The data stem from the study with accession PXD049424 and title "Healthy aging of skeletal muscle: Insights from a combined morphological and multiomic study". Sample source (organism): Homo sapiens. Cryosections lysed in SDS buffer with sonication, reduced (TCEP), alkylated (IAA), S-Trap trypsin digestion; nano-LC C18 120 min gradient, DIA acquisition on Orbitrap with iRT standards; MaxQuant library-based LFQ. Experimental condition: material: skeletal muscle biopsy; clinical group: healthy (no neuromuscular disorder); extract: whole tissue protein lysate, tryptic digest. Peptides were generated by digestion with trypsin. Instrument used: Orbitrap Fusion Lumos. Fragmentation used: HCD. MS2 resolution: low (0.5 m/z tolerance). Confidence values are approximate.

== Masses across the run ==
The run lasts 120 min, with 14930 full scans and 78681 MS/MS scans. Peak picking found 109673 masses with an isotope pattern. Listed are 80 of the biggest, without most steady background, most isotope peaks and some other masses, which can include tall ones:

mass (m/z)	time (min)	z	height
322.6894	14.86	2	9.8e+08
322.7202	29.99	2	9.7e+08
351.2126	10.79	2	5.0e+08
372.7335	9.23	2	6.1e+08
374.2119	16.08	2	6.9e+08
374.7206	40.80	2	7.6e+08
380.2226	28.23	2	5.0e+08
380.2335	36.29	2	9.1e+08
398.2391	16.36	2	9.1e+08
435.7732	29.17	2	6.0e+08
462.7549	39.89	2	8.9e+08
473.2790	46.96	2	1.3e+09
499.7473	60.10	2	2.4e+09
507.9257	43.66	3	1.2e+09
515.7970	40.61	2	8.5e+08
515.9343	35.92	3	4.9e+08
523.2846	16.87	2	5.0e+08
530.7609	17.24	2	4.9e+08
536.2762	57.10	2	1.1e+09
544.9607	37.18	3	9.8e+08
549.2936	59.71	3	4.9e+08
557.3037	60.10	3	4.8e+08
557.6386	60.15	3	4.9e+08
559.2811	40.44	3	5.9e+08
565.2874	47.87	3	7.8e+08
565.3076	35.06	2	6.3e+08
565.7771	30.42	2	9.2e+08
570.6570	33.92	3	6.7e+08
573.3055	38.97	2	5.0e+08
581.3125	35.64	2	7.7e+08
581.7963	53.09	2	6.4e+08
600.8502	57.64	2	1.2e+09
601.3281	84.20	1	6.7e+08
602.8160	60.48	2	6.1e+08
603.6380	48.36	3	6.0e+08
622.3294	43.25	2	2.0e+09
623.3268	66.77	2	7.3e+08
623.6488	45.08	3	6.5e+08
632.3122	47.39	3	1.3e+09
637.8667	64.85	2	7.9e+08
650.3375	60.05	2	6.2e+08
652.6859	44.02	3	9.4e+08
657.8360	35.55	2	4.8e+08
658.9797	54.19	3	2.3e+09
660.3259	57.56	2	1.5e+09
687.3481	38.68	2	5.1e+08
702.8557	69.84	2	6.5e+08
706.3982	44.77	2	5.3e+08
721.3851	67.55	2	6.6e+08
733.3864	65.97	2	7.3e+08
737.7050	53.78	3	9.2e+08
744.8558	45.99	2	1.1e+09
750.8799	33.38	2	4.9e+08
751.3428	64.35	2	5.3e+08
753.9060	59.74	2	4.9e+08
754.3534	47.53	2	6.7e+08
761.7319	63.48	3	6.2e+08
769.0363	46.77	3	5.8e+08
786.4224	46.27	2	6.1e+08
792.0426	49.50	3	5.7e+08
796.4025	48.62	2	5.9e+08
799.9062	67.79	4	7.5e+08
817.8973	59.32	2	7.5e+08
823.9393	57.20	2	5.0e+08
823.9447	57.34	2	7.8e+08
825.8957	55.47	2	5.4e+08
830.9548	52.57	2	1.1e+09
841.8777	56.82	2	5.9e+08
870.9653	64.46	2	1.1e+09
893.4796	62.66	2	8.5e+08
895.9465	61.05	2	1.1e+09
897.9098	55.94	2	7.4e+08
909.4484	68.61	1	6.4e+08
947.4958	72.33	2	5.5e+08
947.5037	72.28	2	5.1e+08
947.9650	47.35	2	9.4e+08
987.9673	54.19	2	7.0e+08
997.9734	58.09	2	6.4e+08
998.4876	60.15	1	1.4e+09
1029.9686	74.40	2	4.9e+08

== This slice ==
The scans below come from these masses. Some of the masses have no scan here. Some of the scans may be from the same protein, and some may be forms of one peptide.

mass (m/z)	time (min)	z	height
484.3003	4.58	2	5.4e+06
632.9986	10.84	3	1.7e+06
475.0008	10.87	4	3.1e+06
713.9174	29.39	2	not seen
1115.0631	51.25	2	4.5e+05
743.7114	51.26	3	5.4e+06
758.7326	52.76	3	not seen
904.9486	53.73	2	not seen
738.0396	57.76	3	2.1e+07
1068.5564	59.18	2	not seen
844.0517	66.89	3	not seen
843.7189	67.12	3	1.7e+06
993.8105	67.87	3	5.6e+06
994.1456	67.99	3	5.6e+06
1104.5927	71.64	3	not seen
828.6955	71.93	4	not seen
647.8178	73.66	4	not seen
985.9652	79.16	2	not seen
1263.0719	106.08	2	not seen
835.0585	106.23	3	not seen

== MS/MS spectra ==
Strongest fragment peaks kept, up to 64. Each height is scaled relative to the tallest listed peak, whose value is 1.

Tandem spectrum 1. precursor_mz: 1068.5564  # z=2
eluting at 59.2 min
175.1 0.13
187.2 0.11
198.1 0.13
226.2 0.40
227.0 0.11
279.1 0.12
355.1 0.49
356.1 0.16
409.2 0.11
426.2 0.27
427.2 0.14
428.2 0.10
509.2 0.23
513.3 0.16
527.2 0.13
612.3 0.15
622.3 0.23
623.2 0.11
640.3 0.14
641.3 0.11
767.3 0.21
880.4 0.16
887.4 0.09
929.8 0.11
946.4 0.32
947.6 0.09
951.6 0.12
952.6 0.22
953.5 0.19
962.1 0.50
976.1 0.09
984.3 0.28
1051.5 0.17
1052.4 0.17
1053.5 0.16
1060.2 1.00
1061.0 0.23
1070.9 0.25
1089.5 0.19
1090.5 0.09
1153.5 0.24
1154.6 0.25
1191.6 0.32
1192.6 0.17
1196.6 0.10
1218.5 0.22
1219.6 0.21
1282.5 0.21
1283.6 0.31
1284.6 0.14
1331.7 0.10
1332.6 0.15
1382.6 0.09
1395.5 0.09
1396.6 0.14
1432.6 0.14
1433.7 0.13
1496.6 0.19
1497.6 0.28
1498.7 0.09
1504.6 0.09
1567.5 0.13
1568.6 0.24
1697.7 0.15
Rank 1: TLPQEATIETTAISSSM(ox)VIK (90%)
Peak annotations:
m/z 187.2: a2
m/z 612.3: a6
m/z 622.3: b6-H2O
m/z 640.3: b6
m/z 767.3: y7
m/z 880.4: y8
m/z 951.6: y9
m/z 1153.5: y11
m/z 1282.5: y12
m/z 1395.5: y13
m/z 1496.6: y14
m/z 1567.5: y15

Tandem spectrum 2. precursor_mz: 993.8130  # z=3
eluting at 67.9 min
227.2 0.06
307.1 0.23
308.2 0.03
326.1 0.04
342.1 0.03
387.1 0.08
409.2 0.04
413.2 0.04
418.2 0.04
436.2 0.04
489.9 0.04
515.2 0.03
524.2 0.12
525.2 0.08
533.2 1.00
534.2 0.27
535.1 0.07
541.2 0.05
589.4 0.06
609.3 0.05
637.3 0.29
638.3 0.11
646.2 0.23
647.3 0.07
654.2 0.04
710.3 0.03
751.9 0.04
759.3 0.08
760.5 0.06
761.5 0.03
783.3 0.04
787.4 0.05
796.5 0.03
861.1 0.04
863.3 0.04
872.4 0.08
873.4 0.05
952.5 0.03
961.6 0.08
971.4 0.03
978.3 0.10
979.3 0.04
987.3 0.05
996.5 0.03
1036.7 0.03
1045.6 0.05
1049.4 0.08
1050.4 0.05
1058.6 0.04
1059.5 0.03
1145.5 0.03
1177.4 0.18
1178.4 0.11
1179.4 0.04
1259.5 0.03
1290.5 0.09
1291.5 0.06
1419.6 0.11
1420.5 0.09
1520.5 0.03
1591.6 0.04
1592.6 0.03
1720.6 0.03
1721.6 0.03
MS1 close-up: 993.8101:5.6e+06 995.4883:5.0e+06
Rank 1: DGVHDIPEDAQLETAENSSVIIIPEC(cam)K (99%)
Peak annotations:
m/z 307.1: y2
m/z 409.2: b4
m/z 418.2: y3-H2O
m/z 436.2: y3
m/z 489.9: b9++
m/z 515.2: y4-H2O
m/z 524.2: b5
m/z 533.2: y4
m/z 534.2: y4 M+1
m/z 589.4: b11++
m/z 609.3: a6
m/z 637.3: b6
m/z 638.3: b6 M+1
m/z 646.2: y5
m/z 647.3: y5 M+1
m/z 710.3: b13++
m/z 751.9: b14-H2O++
m/z 759.3: y6
m/z 787.4: b15-H2O++
m/z 796.5: b15++
m/z 861.1: b16++
m/z 863.3: b8
m/z 872.4: y7
m/z 873.4: y7 M+1
m/z 952.5: b18-H2O++
m/z 961.6: b18++
m/z 971.4: y8
m/z 978.3: b9
m/z 979.3: b9 M+1
m/z 1045.6: b20-H2O++
m/z 1049.4: b10
m/z 1050.4: b10 M+1
m/z 1058.6: y9
m/z 1059.5: y9 M+1
m/z 1145.5: y10
m/z 1177.4: b11
m/z 1178.4: b11 M+1
m/z 1259.5: y11
m/z 1290.5: b12
m/z 1291.5: b12 M+1
m/z 1419.6: b13
m/z 1420.5: b13 M+1
m/z 1520.5: b14
m/z 1591.6: b15
m/z 1592.6: b15 M+1
m/z 1720.6: b16
m/z 1721.6: b16 M+1

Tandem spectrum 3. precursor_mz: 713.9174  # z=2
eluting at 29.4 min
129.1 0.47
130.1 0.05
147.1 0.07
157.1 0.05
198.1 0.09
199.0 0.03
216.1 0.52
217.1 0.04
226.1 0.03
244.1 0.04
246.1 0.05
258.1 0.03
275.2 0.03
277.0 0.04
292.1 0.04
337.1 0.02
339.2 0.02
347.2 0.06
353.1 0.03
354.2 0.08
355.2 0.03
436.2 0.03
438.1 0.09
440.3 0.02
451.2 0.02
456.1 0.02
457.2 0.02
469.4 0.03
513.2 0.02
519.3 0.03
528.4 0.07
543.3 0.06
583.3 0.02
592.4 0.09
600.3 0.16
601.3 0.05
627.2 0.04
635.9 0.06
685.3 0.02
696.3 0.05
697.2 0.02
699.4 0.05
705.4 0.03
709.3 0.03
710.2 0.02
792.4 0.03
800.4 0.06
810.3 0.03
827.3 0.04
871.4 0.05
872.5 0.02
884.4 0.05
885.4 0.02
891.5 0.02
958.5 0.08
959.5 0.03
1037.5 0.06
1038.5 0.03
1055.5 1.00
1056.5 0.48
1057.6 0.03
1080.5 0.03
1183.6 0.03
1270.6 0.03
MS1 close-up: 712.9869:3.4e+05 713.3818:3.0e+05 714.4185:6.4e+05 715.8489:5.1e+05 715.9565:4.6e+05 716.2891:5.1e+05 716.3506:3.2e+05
Rank 1: GVSKPSATVGPVTVK (99%)
Peak annotations:
m/z 129.1: a2
m/z 147.1: y1
m/z 157.1: b2
m/z 216.1: a3
m/z 226.1: b3-H2O
m/z 244.1: b3
m/z 246.1: y2
m/z 347.2: y3
m/z 354.2: b4-H2O
m/z 451.2: b5-H2O
m/z 469.4: b5
m/z 543.3: y5
m/z 592.4: y12++
m/z 600.3: y6
m/z 601.3: y6 M+1
m/z 627.2: b7
m/z 635.9: y13++
m/z 685.3: y14++
m/z 699.4: y7
m/z 800.4: y8
m/z 810.3: b9-NH3
m/z 827.3: b9
m/z 871.4: y9
m/z 872.5: y9 M+1
m/z 884.4: b10
m/z 885.4: b10 M+1
m/z 958.5: y10
m/z 959.5: y10 M+1
m/z 1037.5: y11-H2O
m/z 1055.5: y11
m/z 1056.5: y11 M+1
m/z 1080.5: b12
m/z 1183.6: y12

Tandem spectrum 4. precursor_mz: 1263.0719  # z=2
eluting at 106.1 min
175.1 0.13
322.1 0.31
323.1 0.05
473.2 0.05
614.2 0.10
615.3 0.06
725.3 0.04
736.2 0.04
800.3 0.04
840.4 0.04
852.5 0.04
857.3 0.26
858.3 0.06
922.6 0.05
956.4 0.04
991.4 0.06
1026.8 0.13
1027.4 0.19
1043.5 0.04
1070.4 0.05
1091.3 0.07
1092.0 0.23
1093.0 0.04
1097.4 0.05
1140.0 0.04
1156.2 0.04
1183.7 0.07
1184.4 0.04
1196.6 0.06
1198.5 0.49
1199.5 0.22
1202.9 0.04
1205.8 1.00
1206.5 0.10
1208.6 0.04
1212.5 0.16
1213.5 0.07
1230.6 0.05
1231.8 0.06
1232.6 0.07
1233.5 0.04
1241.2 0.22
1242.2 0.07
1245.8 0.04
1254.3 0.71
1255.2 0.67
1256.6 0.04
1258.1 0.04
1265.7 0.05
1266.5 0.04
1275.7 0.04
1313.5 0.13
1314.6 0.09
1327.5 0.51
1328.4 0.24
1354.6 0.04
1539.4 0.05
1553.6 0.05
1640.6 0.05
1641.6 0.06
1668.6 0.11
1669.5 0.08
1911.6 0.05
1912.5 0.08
Rank 1: DVEELQFTVEDLVEGGEYEFR with a sodium ion in place of a proton (+21.982 Da); the site is not settled (90%)
Peak annotations:
m/z 175.1: y1
m/z 322.1: y2
m/z 473.2: b4
m/z 614.2: y4
m/z 615.3: y4 M+1
m/z 725.3: y5-H2O
m/z 800.3: y6
m/z 840.4: y7-NH3
m/z 857.3: y7
m/z 858.3: y7 M+1
m/z 1027.4: y17++
m/z 1043.5: b9-H2O
m/z 1092.0: y18++
m/z 1184.4: a10
m/z 1196.6: y20-H2O++
m/z 1198.5: y10
m/z 1199.5: y10 M+1
m/z 1205.8: y20++
m/z 1212.5: b10
m/z 1213.5: b10 M+1
m/z 1254.3: precursor-H2O++
m/z 1313.5: y11
m/z 1314.6: y11 M+1
m/z 1327.5: b11
m/z 1328.4: b11 M+1
m/z 1640.6: a14
m/z 1668.6: b14
m/z 1669.5: b14 M+1

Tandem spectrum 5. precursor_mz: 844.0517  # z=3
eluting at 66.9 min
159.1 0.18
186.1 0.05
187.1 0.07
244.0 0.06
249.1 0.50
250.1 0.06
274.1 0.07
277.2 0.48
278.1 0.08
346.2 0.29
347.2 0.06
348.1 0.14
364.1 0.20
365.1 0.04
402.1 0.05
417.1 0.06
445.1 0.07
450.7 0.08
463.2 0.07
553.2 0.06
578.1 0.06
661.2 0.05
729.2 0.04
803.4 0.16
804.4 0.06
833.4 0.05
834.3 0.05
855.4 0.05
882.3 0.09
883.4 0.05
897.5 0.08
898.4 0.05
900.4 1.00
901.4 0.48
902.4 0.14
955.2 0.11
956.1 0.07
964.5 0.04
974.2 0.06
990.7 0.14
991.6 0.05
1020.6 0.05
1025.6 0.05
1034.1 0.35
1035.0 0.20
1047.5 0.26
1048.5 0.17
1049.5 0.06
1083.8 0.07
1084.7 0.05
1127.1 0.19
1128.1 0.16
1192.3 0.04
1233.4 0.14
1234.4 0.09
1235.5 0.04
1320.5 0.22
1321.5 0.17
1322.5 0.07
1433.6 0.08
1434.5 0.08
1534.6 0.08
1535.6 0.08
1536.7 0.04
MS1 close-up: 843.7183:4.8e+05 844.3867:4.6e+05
Rank 1: FESVSADQMTLSWFPPKDDGGSK via the M+1 peak (50%) / FESVSADQ(deam)MTLSWFPPKDDGGSK (30%)
Deamidation and a 13C precursor both add about 1 Da.
Peak annotations for the leading candidate:
m/z 159.1: imm. W
m/z 249.1: a2
m/z 274.1: y3-NH3
m/z 277.2: b2
m/z 346.2: b3-H2O
m/z 348.1: y4
m/z 364.1: b3
m/z 365.1: b3 M+1
m/z 402.1: y8++
m/z 450.7: y9++
m/z 578.1: y6
m/z 803.4: y8
m/z 804.4: y8 M+1
m/z 833.4: y15++
m/z 882.3: y9-H2O
m/z 897.5: y16++
m/z 900.4: y9
m/z 901.4: y9 M+1
m/z 955.2: y17++
m/z 990.7: y18++
m/z 1034.1: b18++ or y19++
m/z 1047.5: y10
m/z 1048.5: y10 M+1
m/z 1127.1: y21++
m/z 1233.4: y11
m/z 1234.4: y11 M+1
m/z 1320.5: y12
m/z 1321.5: y12 M+1
m/z 1433.6: y13
m/z 1434.5: y13 M+1
m/z 1534.6: y14
m/z 1535.6: y14 M+1

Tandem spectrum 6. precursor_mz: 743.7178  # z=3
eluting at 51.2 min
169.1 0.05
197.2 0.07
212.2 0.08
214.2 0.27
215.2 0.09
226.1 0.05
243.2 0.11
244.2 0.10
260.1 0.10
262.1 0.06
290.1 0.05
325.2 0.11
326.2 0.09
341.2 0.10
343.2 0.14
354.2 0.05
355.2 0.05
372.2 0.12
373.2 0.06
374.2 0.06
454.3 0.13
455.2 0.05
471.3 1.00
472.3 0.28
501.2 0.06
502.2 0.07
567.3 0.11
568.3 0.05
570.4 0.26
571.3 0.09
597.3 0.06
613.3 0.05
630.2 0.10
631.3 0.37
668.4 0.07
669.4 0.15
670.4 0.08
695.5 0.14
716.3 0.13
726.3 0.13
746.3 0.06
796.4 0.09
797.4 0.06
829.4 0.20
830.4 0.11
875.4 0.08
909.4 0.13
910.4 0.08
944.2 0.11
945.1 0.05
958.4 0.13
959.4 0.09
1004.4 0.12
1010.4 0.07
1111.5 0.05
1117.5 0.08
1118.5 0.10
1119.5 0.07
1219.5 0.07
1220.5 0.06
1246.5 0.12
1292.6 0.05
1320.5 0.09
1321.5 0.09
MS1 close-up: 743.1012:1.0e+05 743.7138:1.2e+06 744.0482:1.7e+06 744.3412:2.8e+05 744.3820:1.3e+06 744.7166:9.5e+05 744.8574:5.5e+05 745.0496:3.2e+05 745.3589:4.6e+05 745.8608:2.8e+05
Rank 1: VNEPDKLITTC(cam)EC(cam)VVPNLK (99%)
Peak annotations:
m/z 214.2: b2
m/z 243.2: y2-NH3
m/z 260.1: y2
m/z 343.2: b3
m/z 454.3: y4-NH3
m/z 471.3: y4
m/z 472.3: y4 M+1
m/z 570.4: y5
m/z 571.3: y5 M+1
m/z 597.3: y15+++
m/z 669.4: y6
m/z 670.4: y6 M+1
m/z 796.4: b7
m/z 797.4: b7 M+1
m/z 829.4: y7
m/z 909.4: b8
m/z 910.4: b8 M+1
m/z 944.2: y16++
m/z 958.4: y8
m/z 959.4: y8 M+1
m/z 1010.4: b9
m/z 1111.5: b10
m/z 1118.5: y9
m/z 1119.5: y9 M+1
m/z 1219.5: y10
m/z 1220.5: y10 M+1
m/z 1320.5: y11
m/z 1321.5: y11 M+1

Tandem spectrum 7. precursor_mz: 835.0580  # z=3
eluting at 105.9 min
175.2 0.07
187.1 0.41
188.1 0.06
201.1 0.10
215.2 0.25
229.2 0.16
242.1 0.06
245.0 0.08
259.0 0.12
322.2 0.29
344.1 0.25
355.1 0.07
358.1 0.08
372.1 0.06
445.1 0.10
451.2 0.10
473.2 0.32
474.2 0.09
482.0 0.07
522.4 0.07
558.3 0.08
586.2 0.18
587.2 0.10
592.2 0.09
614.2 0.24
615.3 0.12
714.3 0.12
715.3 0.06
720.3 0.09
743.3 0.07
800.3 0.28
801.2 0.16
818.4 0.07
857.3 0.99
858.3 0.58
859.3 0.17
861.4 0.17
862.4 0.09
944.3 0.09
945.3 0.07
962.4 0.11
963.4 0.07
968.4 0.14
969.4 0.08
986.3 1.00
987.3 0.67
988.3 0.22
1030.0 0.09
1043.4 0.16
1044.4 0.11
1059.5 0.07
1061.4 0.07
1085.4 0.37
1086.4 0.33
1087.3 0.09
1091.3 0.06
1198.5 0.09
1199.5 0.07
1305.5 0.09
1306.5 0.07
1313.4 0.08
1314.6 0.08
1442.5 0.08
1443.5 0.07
Against scan 4, the neutral mass is about 21.98 Da lighter. Shared peaks include scan 4's b4, y1, y2, y4, y6, y7, y10 and y11. Shifted by that mass: that scan's b11 to 1305.5.
Rank 1: DVEELQFTVEDLVEGGEYEFR (99%)
Peak annotations:
m/z 175.2: y1
m/z 187.1: a2
m/z 215.2: b2
m/z 322.2: y2
m/z 344.1: b3
m/z 372.1: y5++
m/z 445.1: a4
m/z 451.2: y3
m/z 473.2: b4
m/z 474.2: b4 M+1
m/z 558.3: a5
m/z 586.2: b5
m/z 614.2: y4
m/z 615.3: y4 M+1
m/z 714.3: b6
m/z 715.3: b6 M+1
m/z 743.3: y5
m/z 800.3: y6
m/z 801.2: y6 M+1
m/z 857.3: y7
m/z 858.3: y7 M+1
m/z 861.4: b7
m/z 862.4: b7 M+1
m/z 944.3: b8-H2O
m/z 945.3: b8-H2O M+1
m/z 962.4: b8
m/z 963.4: b8 M+1
m/z 968.4: y8-H2O
m/z 986.3: y8
m/z 987.3: y8 M+1
m/z 1043.4: b9-H2O
m/z 1044.4: b9-H2O M+1
m/z 1061.4: b9
m/z 1085.4: y9
m/z 1091.3: b19++
m/z 1198.5: y10
m/z 1199.5: y10 M+1
m/z 1305.5: b11
m/z 1306.5: b11 M+1
m/z 1313.4: y11
m/z 1314.6: y11 M+1
m/z 1442.5: y12
m/z 1443.5: y12 M+1

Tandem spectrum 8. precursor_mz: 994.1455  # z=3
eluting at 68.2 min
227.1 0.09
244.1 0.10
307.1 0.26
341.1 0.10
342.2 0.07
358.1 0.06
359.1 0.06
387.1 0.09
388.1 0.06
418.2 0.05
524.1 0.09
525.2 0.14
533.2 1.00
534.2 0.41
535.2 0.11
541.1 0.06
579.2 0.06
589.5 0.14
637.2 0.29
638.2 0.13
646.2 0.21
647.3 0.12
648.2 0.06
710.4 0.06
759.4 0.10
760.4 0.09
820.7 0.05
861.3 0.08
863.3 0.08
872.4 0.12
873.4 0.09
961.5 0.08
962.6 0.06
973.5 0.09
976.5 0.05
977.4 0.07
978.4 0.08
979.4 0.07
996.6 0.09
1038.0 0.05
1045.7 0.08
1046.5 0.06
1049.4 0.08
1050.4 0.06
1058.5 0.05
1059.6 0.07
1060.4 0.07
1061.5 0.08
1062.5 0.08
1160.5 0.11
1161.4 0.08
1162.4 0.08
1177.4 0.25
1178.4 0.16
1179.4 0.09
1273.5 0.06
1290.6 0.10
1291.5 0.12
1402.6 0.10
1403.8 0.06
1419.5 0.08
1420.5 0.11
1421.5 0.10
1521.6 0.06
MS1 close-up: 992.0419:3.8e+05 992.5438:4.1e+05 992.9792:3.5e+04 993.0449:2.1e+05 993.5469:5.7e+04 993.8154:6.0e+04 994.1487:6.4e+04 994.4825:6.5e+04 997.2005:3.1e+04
Rank 1: DGVHDIPEDAQLETAENSSVIIIPEC(cam)K via the M+1 peak (50%) / DGVHDIPEDAQ(deam)LETAENSSVIIIPEC(cam)K (35%)
Deamidation and a 13C precursor both add about 1 Da.
Peak annotations for the leading candidate:
m/z 244.1: a3
m/z 307.1: y2
m/z 418.2: y3-H2O
m/z 524.1: b5
m/z 525.2: b10++
m/z 533.2: y4
m/z 534.2: y4 M+1
m/z 589.5: b11++
m/z 637.2: b6
m/z 638.2: b6 M+1
m/z 646.2: y5
m/z 647.3: y5 M+1
m/z 710.4: b13++
m/z 759.4: y6
m/z 861.3: b16++
m/z 863.3: b8
m/z 872.4: y7
m/z 961.5: b18++
m/z 978.4: b9
m/z 1049.4: b10
m/z 1050.4: b10 M+1
m/z 1058.5: y9
m/z 1160.5: b11-NH3
m/z 1161.4: b11-NH3 M+1
m/z 1177.4: b11
m/z 1178.4: b11 M+1
m/z 1273.5: b12-NH3
m/z 1290.6: b12
m/z 1419.5: b13

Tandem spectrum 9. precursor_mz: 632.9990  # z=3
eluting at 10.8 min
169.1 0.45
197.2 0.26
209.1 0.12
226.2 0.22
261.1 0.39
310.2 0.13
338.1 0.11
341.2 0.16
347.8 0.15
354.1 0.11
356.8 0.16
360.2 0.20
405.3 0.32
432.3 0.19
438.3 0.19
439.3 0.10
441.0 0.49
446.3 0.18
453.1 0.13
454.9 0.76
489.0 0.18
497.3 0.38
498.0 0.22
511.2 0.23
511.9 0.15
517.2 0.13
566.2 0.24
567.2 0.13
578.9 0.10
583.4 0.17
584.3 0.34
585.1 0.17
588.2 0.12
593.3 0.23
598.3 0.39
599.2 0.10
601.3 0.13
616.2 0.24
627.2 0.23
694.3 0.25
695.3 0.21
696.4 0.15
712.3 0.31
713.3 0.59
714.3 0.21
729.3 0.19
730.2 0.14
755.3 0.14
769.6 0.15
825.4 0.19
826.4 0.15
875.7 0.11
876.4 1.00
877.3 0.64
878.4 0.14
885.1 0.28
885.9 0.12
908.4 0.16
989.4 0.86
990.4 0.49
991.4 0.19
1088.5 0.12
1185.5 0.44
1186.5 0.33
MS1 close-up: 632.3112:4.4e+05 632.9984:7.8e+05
Rank 1: KPDNKEPVLYDTHVNK (99%)
Peak annotations:
m/z 209.1: b2-NH3
m/z 226.2: b2
m/z 261.1: y2
m/z 341.2: b3
m/z 356.8: b6++
m/z 360.2: y3
m/z 405.3: b7++
m/z 454.9: b8++
m/z 497.3: y4
m/z 511.2: b9++
m/z 566.2: b5-NH3
m/z 583.4: b5
m/z 598.3: y5
m/z 599.2: y5 M+1
m/z 627.2: precursor-H2O+++
m/z 694.3: b6-H2O
m/z 712.3: b6
m/z 713.3: y6
m/z 714.3: y6 M+1
m/z 769.6: b13++
m/z 876.4: y7
m/z 877.3: y7 M+1
m/z 885.1: y15++
m/z 908.4: b8
m/z 989.4: y8
m/z 990.4: y8 M+1
m/z 1088.5: y9
m/z 1185.5: y10
m/z 1186.5: y10 M+1

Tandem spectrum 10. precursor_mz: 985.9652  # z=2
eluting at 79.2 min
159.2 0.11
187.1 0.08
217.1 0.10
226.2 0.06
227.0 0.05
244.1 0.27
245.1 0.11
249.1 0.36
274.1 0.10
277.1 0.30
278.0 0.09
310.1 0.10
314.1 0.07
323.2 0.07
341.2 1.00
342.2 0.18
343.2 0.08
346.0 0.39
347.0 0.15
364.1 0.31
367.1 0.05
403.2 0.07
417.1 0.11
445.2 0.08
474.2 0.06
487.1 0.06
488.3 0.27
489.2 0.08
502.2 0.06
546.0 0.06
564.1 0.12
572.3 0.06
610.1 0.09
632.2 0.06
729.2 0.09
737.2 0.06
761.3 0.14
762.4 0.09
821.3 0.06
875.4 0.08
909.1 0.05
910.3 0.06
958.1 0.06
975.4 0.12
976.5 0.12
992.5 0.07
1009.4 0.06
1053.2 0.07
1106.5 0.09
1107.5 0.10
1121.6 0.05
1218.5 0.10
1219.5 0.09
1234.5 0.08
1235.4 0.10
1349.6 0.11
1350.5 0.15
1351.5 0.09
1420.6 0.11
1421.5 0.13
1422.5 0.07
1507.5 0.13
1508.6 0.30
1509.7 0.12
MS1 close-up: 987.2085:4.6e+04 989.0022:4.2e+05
Rank 1: FESVSADQ(deam)MTLSWFPPK (45%)
Peak annotations:
m/z 159.2: imm. W
m/z 226.2: y2-H2O
m/z 244.1: y2
m/z 249.1: a2
m/z 277.1: b2
m/z 323.2: y3-H2O
m/z 341.2: y3
m/z 346.0: b3-H2O
m/z 364.1: b3
m/z 445.2: b4-H2O
m/z 488.3: y4
m/z 489.2: y4 M+1
m/z 761.3: y6
m/z 975.4: y8
m/z 1106.5: y9
m/z 1218.5: y10-NH3
m/z 1219.5: y10-NH3 M+1
m/z 1235.4: y10
m/z 1350.5: y11
m/z 1351.5: y11 M+1
m/z 1421.5: y12
m/z 1422.5: y12 M+1
m/z 1508.6: y13
m/z 1509.7: y13 M+1

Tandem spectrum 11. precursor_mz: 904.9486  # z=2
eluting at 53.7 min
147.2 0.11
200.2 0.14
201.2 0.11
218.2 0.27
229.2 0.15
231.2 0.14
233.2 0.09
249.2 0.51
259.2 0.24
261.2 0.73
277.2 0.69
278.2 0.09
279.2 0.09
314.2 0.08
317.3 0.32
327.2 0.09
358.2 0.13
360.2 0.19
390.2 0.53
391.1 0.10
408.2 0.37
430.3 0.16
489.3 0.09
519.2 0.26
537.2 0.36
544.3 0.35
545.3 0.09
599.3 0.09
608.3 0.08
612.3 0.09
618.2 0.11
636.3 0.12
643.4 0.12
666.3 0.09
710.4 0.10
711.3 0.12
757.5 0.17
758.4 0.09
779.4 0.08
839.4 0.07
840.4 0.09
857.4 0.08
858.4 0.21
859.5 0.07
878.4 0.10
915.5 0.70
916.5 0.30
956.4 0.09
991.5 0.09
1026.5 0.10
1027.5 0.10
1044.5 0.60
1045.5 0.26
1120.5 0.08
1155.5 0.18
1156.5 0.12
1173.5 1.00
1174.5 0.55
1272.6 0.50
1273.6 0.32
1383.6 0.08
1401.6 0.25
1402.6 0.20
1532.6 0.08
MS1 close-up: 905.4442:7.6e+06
Rank 1: EFMEVEEGTNVNIVAK (90%)
Peak annotations:
m/z 147.2: y1
m/z 200.2: y2-H2O
m/z 218.2: y2
m/z 249.2: a2
m/z 259.2: b2-H2O
m/z 277.2: b2
m/z 317.3: y3
m/z 390.2: b3-H2O
m/z 391.1: b3-H2O M+1
m/z 408.2: b3
m/z 430.3: y4
m/z 519.2: b4-H2O
m/z 537.2: b4
m/z 544.3: y5
m/z 545.3: y5 M+1
m/z 608.3: a5
m/z 618.2: b5-H2O
m/z 636.3: b5
m/z 643.4: y6
m/z 757.5: y7
m/z 758.4: y7 M+1
m/z 840.4: y15++ or y8-H2O
m/z 858.4: y8
m/z 859.5: y8 M+1
m/z 915.5: y9
m/z 916.5: y9 M+1
m/z 1026.5: y10-H2O
m/z 1044.5: y10
m/z 1045.5: y10 M+1
m/z 1155.5: y11-H2O
m/z 1156.5: y11-H2O M+1
m/z 1173.5: y11
m/z 1174.5: y11 M+1
m/z 1272.6: y12
m/z 1273.6: y12 M+1
m/z 1383.6: y13-H2O
m/z 1401.6: y13
m/z 1402.6: y13 M+1
m/z 1532.6: y14

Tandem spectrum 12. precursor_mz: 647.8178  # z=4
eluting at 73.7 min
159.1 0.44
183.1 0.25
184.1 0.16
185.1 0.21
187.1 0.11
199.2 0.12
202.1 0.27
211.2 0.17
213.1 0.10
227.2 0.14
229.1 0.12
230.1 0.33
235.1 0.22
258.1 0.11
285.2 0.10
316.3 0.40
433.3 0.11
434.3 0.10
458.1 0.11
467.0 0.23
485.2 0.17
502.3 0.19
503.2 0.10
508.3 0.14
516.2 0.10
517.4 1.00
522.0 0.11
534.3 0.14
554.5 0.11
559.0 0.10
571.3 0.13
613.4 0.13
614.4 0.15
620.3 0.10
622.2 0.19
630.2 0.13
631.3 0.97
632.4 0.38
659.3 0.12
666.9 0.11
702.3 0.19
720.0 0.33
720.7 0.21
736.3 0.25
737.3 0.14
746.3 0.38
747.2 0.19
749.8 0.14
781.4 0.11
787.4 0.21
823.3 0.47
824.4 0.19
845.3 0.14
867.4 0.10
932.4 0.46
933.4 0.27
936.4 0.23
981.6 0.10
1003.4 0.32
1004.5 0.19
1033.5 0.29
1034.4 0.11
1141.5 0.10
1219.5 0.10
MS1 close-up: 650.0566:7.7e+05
Rank 1: NDGGSPVTHYIVECLAWDPTGTKK (99%)
Peak annotations:
m/z 159.1: imm. W
m/z 230.1: b2
m/z 258.1: y2-NH3
m/z 316.3: y6++
m/z 433.3: y4 or b9++
m/z 502.3: y9++
m/z 534.3: y5
m/z 571.3: b11++
m/z 631.3: y6
m/z 632.4: y6 M+1
m/z 720.0: y19+++
m/z 746.3: y7
m/z 747.2: y7 M+1
m/z 932.4: y8
m/z 933.4: y8 M+1
m/z 981.6: y17++
m/z 1003.4: y9
m/z 1004.5: y9 M+1
m/z 1141.5: b11
m/z 1219.5: y11

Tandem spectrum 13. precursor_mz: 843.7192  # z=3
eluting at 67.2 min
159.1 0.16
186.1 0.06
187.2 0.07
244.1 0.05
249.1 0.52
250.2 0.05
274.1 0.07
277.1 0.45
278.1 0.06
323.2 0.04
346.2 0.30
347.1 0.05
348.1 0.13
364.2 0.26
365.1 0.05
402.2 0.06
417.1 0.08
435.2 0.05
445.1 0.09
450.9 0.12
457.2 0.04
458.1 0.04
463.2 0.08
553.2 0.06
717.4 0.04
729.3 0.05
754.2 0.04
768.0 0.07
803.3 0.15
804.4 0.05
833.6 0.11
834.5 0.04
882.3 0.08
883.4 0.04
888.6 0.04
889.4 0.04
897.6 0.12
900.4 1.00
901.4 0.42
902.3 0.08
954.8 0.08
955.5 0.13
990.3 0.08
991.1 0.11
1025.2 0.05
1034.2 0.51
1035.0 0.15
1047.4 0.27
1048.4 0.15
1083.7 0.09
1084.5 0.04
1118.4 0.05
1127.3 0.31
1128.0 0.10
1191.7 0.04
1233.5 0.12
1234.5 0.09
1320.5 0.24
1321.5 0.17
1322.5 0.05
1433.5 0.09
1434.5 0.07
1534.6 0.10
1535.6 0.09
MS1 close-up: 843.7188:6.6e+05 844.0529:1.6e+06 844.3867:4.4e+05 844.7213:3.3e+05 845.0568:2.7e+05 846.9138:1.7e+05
Rank 1: FESVSADQMTLSWFPPKDDGGSK (90%)
Peak annotations:
m/z 159.1: imm. W
m/z 249.1: a2
m/z 274.1: y3-NH3
m/z 277.1: b2
m/z 346.2: b3-H2O
m/z 348.1: y4
m/z 364.2: b3
m/z 365.1: b3 M+1
m/z 402.2: y8++
m/z 445.1: b4-H2O or y5-H2O
m/z 450.9: y9++
m/z 463.2: y5 or b4
m/z 717.4: y13++
m/z 768.0: y14++
m/z 803.3: y8
m/z 804.4: y8 M+1
m/z 833.6: y15++
m/z 882.3: y9-H2O
m/z 897.6: y16++
m/z 900.4: y9
m/z 901.4: y9 M+1
m/z 954.8: y17++
m/z 990.3: y18++
m/z 1034.2: y19++ or b18++
m/z 1047.4: y10
m/z 1048.4: y10 M+1
m/z 1083.7: y20++
m/z 1127.3: y21++
m/z 1191.7: y22++
m/z 1233.5: y11
m/z 1234.5: y11 M+1
m/z 1320.5: y12
m/z 1321.5: y12 M+1
m/z 1433.5: y13
m/z 1434.5: y13 M+1
m/z 1534.6: y14
m/z 1535.6: y14 M+1

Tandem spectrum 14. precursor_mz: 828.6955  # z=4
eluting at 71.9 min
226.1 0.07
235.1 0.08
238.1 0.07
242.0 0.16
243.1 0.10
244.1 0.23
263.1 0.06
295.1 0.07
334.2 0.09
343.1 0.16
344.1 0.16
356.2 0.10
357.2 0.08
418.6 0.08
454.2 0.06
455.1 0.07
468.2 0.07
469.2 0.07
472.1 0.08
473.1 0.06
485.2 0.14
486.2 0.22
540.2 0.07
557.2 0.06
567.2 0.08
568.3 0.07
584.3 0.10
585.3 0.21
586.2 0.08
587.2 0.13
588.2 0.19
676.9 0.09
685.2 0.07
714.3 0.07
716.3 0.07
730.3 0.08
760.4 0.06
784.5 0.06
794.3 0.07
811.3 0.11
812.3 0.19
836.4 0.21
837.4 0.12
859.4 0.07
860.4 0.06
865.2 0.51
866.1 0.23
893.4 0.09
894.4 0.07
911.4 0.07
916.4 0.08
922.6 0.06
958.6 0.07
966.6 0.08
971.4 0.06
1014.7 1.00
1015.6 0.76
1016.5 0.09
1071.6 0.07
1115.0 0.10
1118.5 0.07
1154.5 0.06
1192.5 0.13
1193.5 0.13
Rank 1: VYAINAAGVGPASLPSDPATARDPIAPPGPPFPK (99%)
Peak annotations:
m/z 226.1: y2-H2O
m/z 235.1: a2
m/z 244.1: y2
m/z 263.1: b2
m/z 334.2: b3
m/z 418.6: y8++
m/z 454.2: y9++
m/z 567.2: y5-H2O
m/z 585.3: y5
m/z 586.2: y5 M+1
m/z 676.9: y20+++
m/z 685.2: b7-H2O
m/z 730.3: y14++
m/z 760.4: b8
m/z 836.4: y8
m/z 837.4: y8 M+1
m/z 859.4: b9
m/z 865.2: y17++
m/z 916.4: b10
m/z 922.6: y18++
m/z 1014.7: y20++
m/z 1115.0: y22++
m/z 1154.5: b13-NH3

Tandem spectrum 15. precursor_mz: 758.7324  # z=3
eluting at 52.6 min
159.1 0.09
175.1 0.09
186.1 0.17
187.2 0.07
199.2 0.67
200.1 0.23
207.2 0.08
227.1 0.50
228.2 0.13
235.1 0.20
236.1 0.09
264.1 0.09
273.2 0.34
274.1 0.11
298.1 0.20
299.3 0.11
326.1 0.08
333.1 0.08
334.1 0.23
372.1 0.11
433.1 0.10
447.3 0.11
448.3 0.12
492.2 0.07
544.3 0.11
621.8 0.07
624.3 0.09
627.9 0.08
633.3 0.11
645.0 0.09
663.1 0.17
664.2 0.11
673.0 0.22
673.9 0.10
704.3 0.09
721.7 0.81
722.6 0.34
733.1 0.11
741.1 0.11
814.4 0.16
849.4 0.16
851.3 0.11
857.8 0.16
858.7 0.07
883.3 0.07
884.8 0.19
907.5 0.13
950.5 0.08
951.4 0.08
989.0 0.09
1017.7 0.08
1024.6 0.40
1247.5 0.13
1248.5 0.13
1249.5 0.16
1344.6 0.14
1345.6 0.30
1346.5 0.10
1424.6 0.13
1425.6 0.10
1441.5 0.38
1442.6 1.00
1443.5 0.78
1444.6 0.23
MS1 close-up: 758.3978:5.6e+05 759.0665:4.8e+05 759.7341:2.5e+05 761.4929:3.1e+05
Rank 1: none found

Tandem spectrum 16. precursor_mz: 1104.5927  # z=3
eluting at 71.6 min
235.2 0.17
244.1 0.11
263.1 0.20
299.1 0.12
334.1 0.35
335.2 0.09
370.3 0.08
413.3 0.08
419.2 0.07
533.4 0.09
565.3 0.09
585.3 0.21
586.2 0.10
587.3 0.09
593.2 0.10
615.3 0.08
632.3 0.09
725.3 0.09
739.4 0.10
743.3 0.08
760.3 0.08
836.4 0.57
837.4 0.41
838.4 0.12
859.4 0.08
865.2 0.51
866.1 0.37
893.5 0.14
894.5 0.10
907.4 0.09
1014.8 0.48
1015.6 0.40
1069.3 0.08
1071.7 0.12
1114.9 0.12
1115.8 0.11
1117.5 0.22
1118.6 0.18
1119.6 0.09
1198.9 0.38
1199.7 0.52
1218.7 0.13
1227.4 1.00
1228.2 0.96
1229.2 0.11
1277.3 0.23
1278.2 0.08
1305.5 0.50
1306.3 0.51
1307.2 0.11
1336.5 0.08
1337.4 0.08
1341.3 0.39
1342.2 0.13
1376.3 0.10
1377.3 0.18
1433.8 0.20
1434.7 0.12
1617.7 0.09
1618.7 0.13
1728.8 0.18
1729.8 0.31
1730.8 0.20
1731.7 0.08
The same neutral mass as scan 14, at another charge and at about the same time. Recurring here: scan 14's b8, b9, y2, y5, y8, y17++, y20++ and y22++.
Rank 1: VYAINAAGVGPASLPSDPATARDPIAPPGPPFPK (90%)
Peak annotations:
m/z 235.2: a2
m/z 244.1: y2
m/z 263.1: b2
m/z 334.1: b3
m/z 370.3: y7++
m/z 585.3: y5
m/z 586.2: y5 M+1
m/z 632.3: b6
m/z 739.4: y7
m/z 760.3: b8
m/z 836.4: y8
m/z 859.4: b9
m/z 865.2: y17++
m/z 907.4: y9
m/z 1014.8: y20++
m/z 1114.9: y22++
m/z 1117.5: y11
m/z 1118.6: y11 M+1
m/z 1198.9: y24++
m/z 1227.4: y25++
m/z 1305.5: y27++
m/z 1376.3: y29++
m/z 1728.8: y17

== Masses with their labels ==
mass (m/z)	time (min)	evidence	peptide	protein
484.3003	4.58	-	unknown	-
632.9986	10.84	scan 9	KPDNKEPVLYDTHVNK	TTN
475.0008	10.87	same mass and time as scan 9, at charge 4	KPDNKEPVLYDTHVNK	TTN
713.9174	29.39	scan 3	GVSKPSATVGPVTVK	TTN
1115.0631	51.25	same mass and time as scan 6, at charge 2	VNEPDKLITTC(cam)EC(cam)VVPNLK	TTN
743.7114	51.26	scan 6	VNEPDKLITTC(cam)EC(cam)VVPNLK	TTN
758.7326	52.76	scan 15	unknown	-
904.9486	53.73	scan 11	EFMEVEEGTNVNIVAK	TTN
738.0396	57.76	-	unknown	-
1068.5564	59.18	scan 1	TLPQEATIETTAISSSM(ox)VIK	TTN
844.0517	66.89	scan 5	FESVSADQMTLSWFPPKDDGGSK via the M+1 peak (uncertain)	TTN, if the peptide is right
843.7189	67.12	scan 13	FESVSADQMTLSWFPPKDDGGSK	TTN
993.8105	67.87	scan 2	DGVHDIPEDAQLETAENSSVIIIPEC(cam)K	TTN
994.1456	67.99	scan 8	DGVHDIPEDAQLETAENSSVIIIPEC(cam)K via the M+1 peak (uncertain)	TTN
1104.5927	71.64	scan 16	VYAINAAGVGPASLPSDPATARDPIAPPGPPFPK	TTN
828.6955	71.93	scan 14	VYAINAAGVGPASLPSDPATARDPIAPPGPPFPK	TTN
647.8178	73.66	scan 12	NDGGSPVTHYIVECLAWDPTGTKK	TTN
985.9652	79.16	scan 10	FESVSADQ(deam)MTLSWFPPK (only a guess)	TTN, if the peptide is right
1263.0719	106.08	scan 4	DVEELQFTVEDLVEGGEYEFR with a sodium ion in place of a proton (+21.982 Da); the site is not settled	TTN
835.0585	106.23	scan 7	DVEELQFTVEDLVEGGEYEFR	TTN

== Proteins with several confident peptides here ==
- Scans 1, 2, 3, 4, 6, 7, 8, 9, 11, 12, 13, 14 and 16: 10 peptides of Titin (TTN, Q8WZ42). These scans cover residues 16681-16699, 16783-16809, 16964-16987, 16997-17017, 17025-17039, 17051-17066, 17084-17099, 17153-17175, 17322-17355 and 17491-17510 of its 34350 residues. Scans 5 and 10 may belong here too.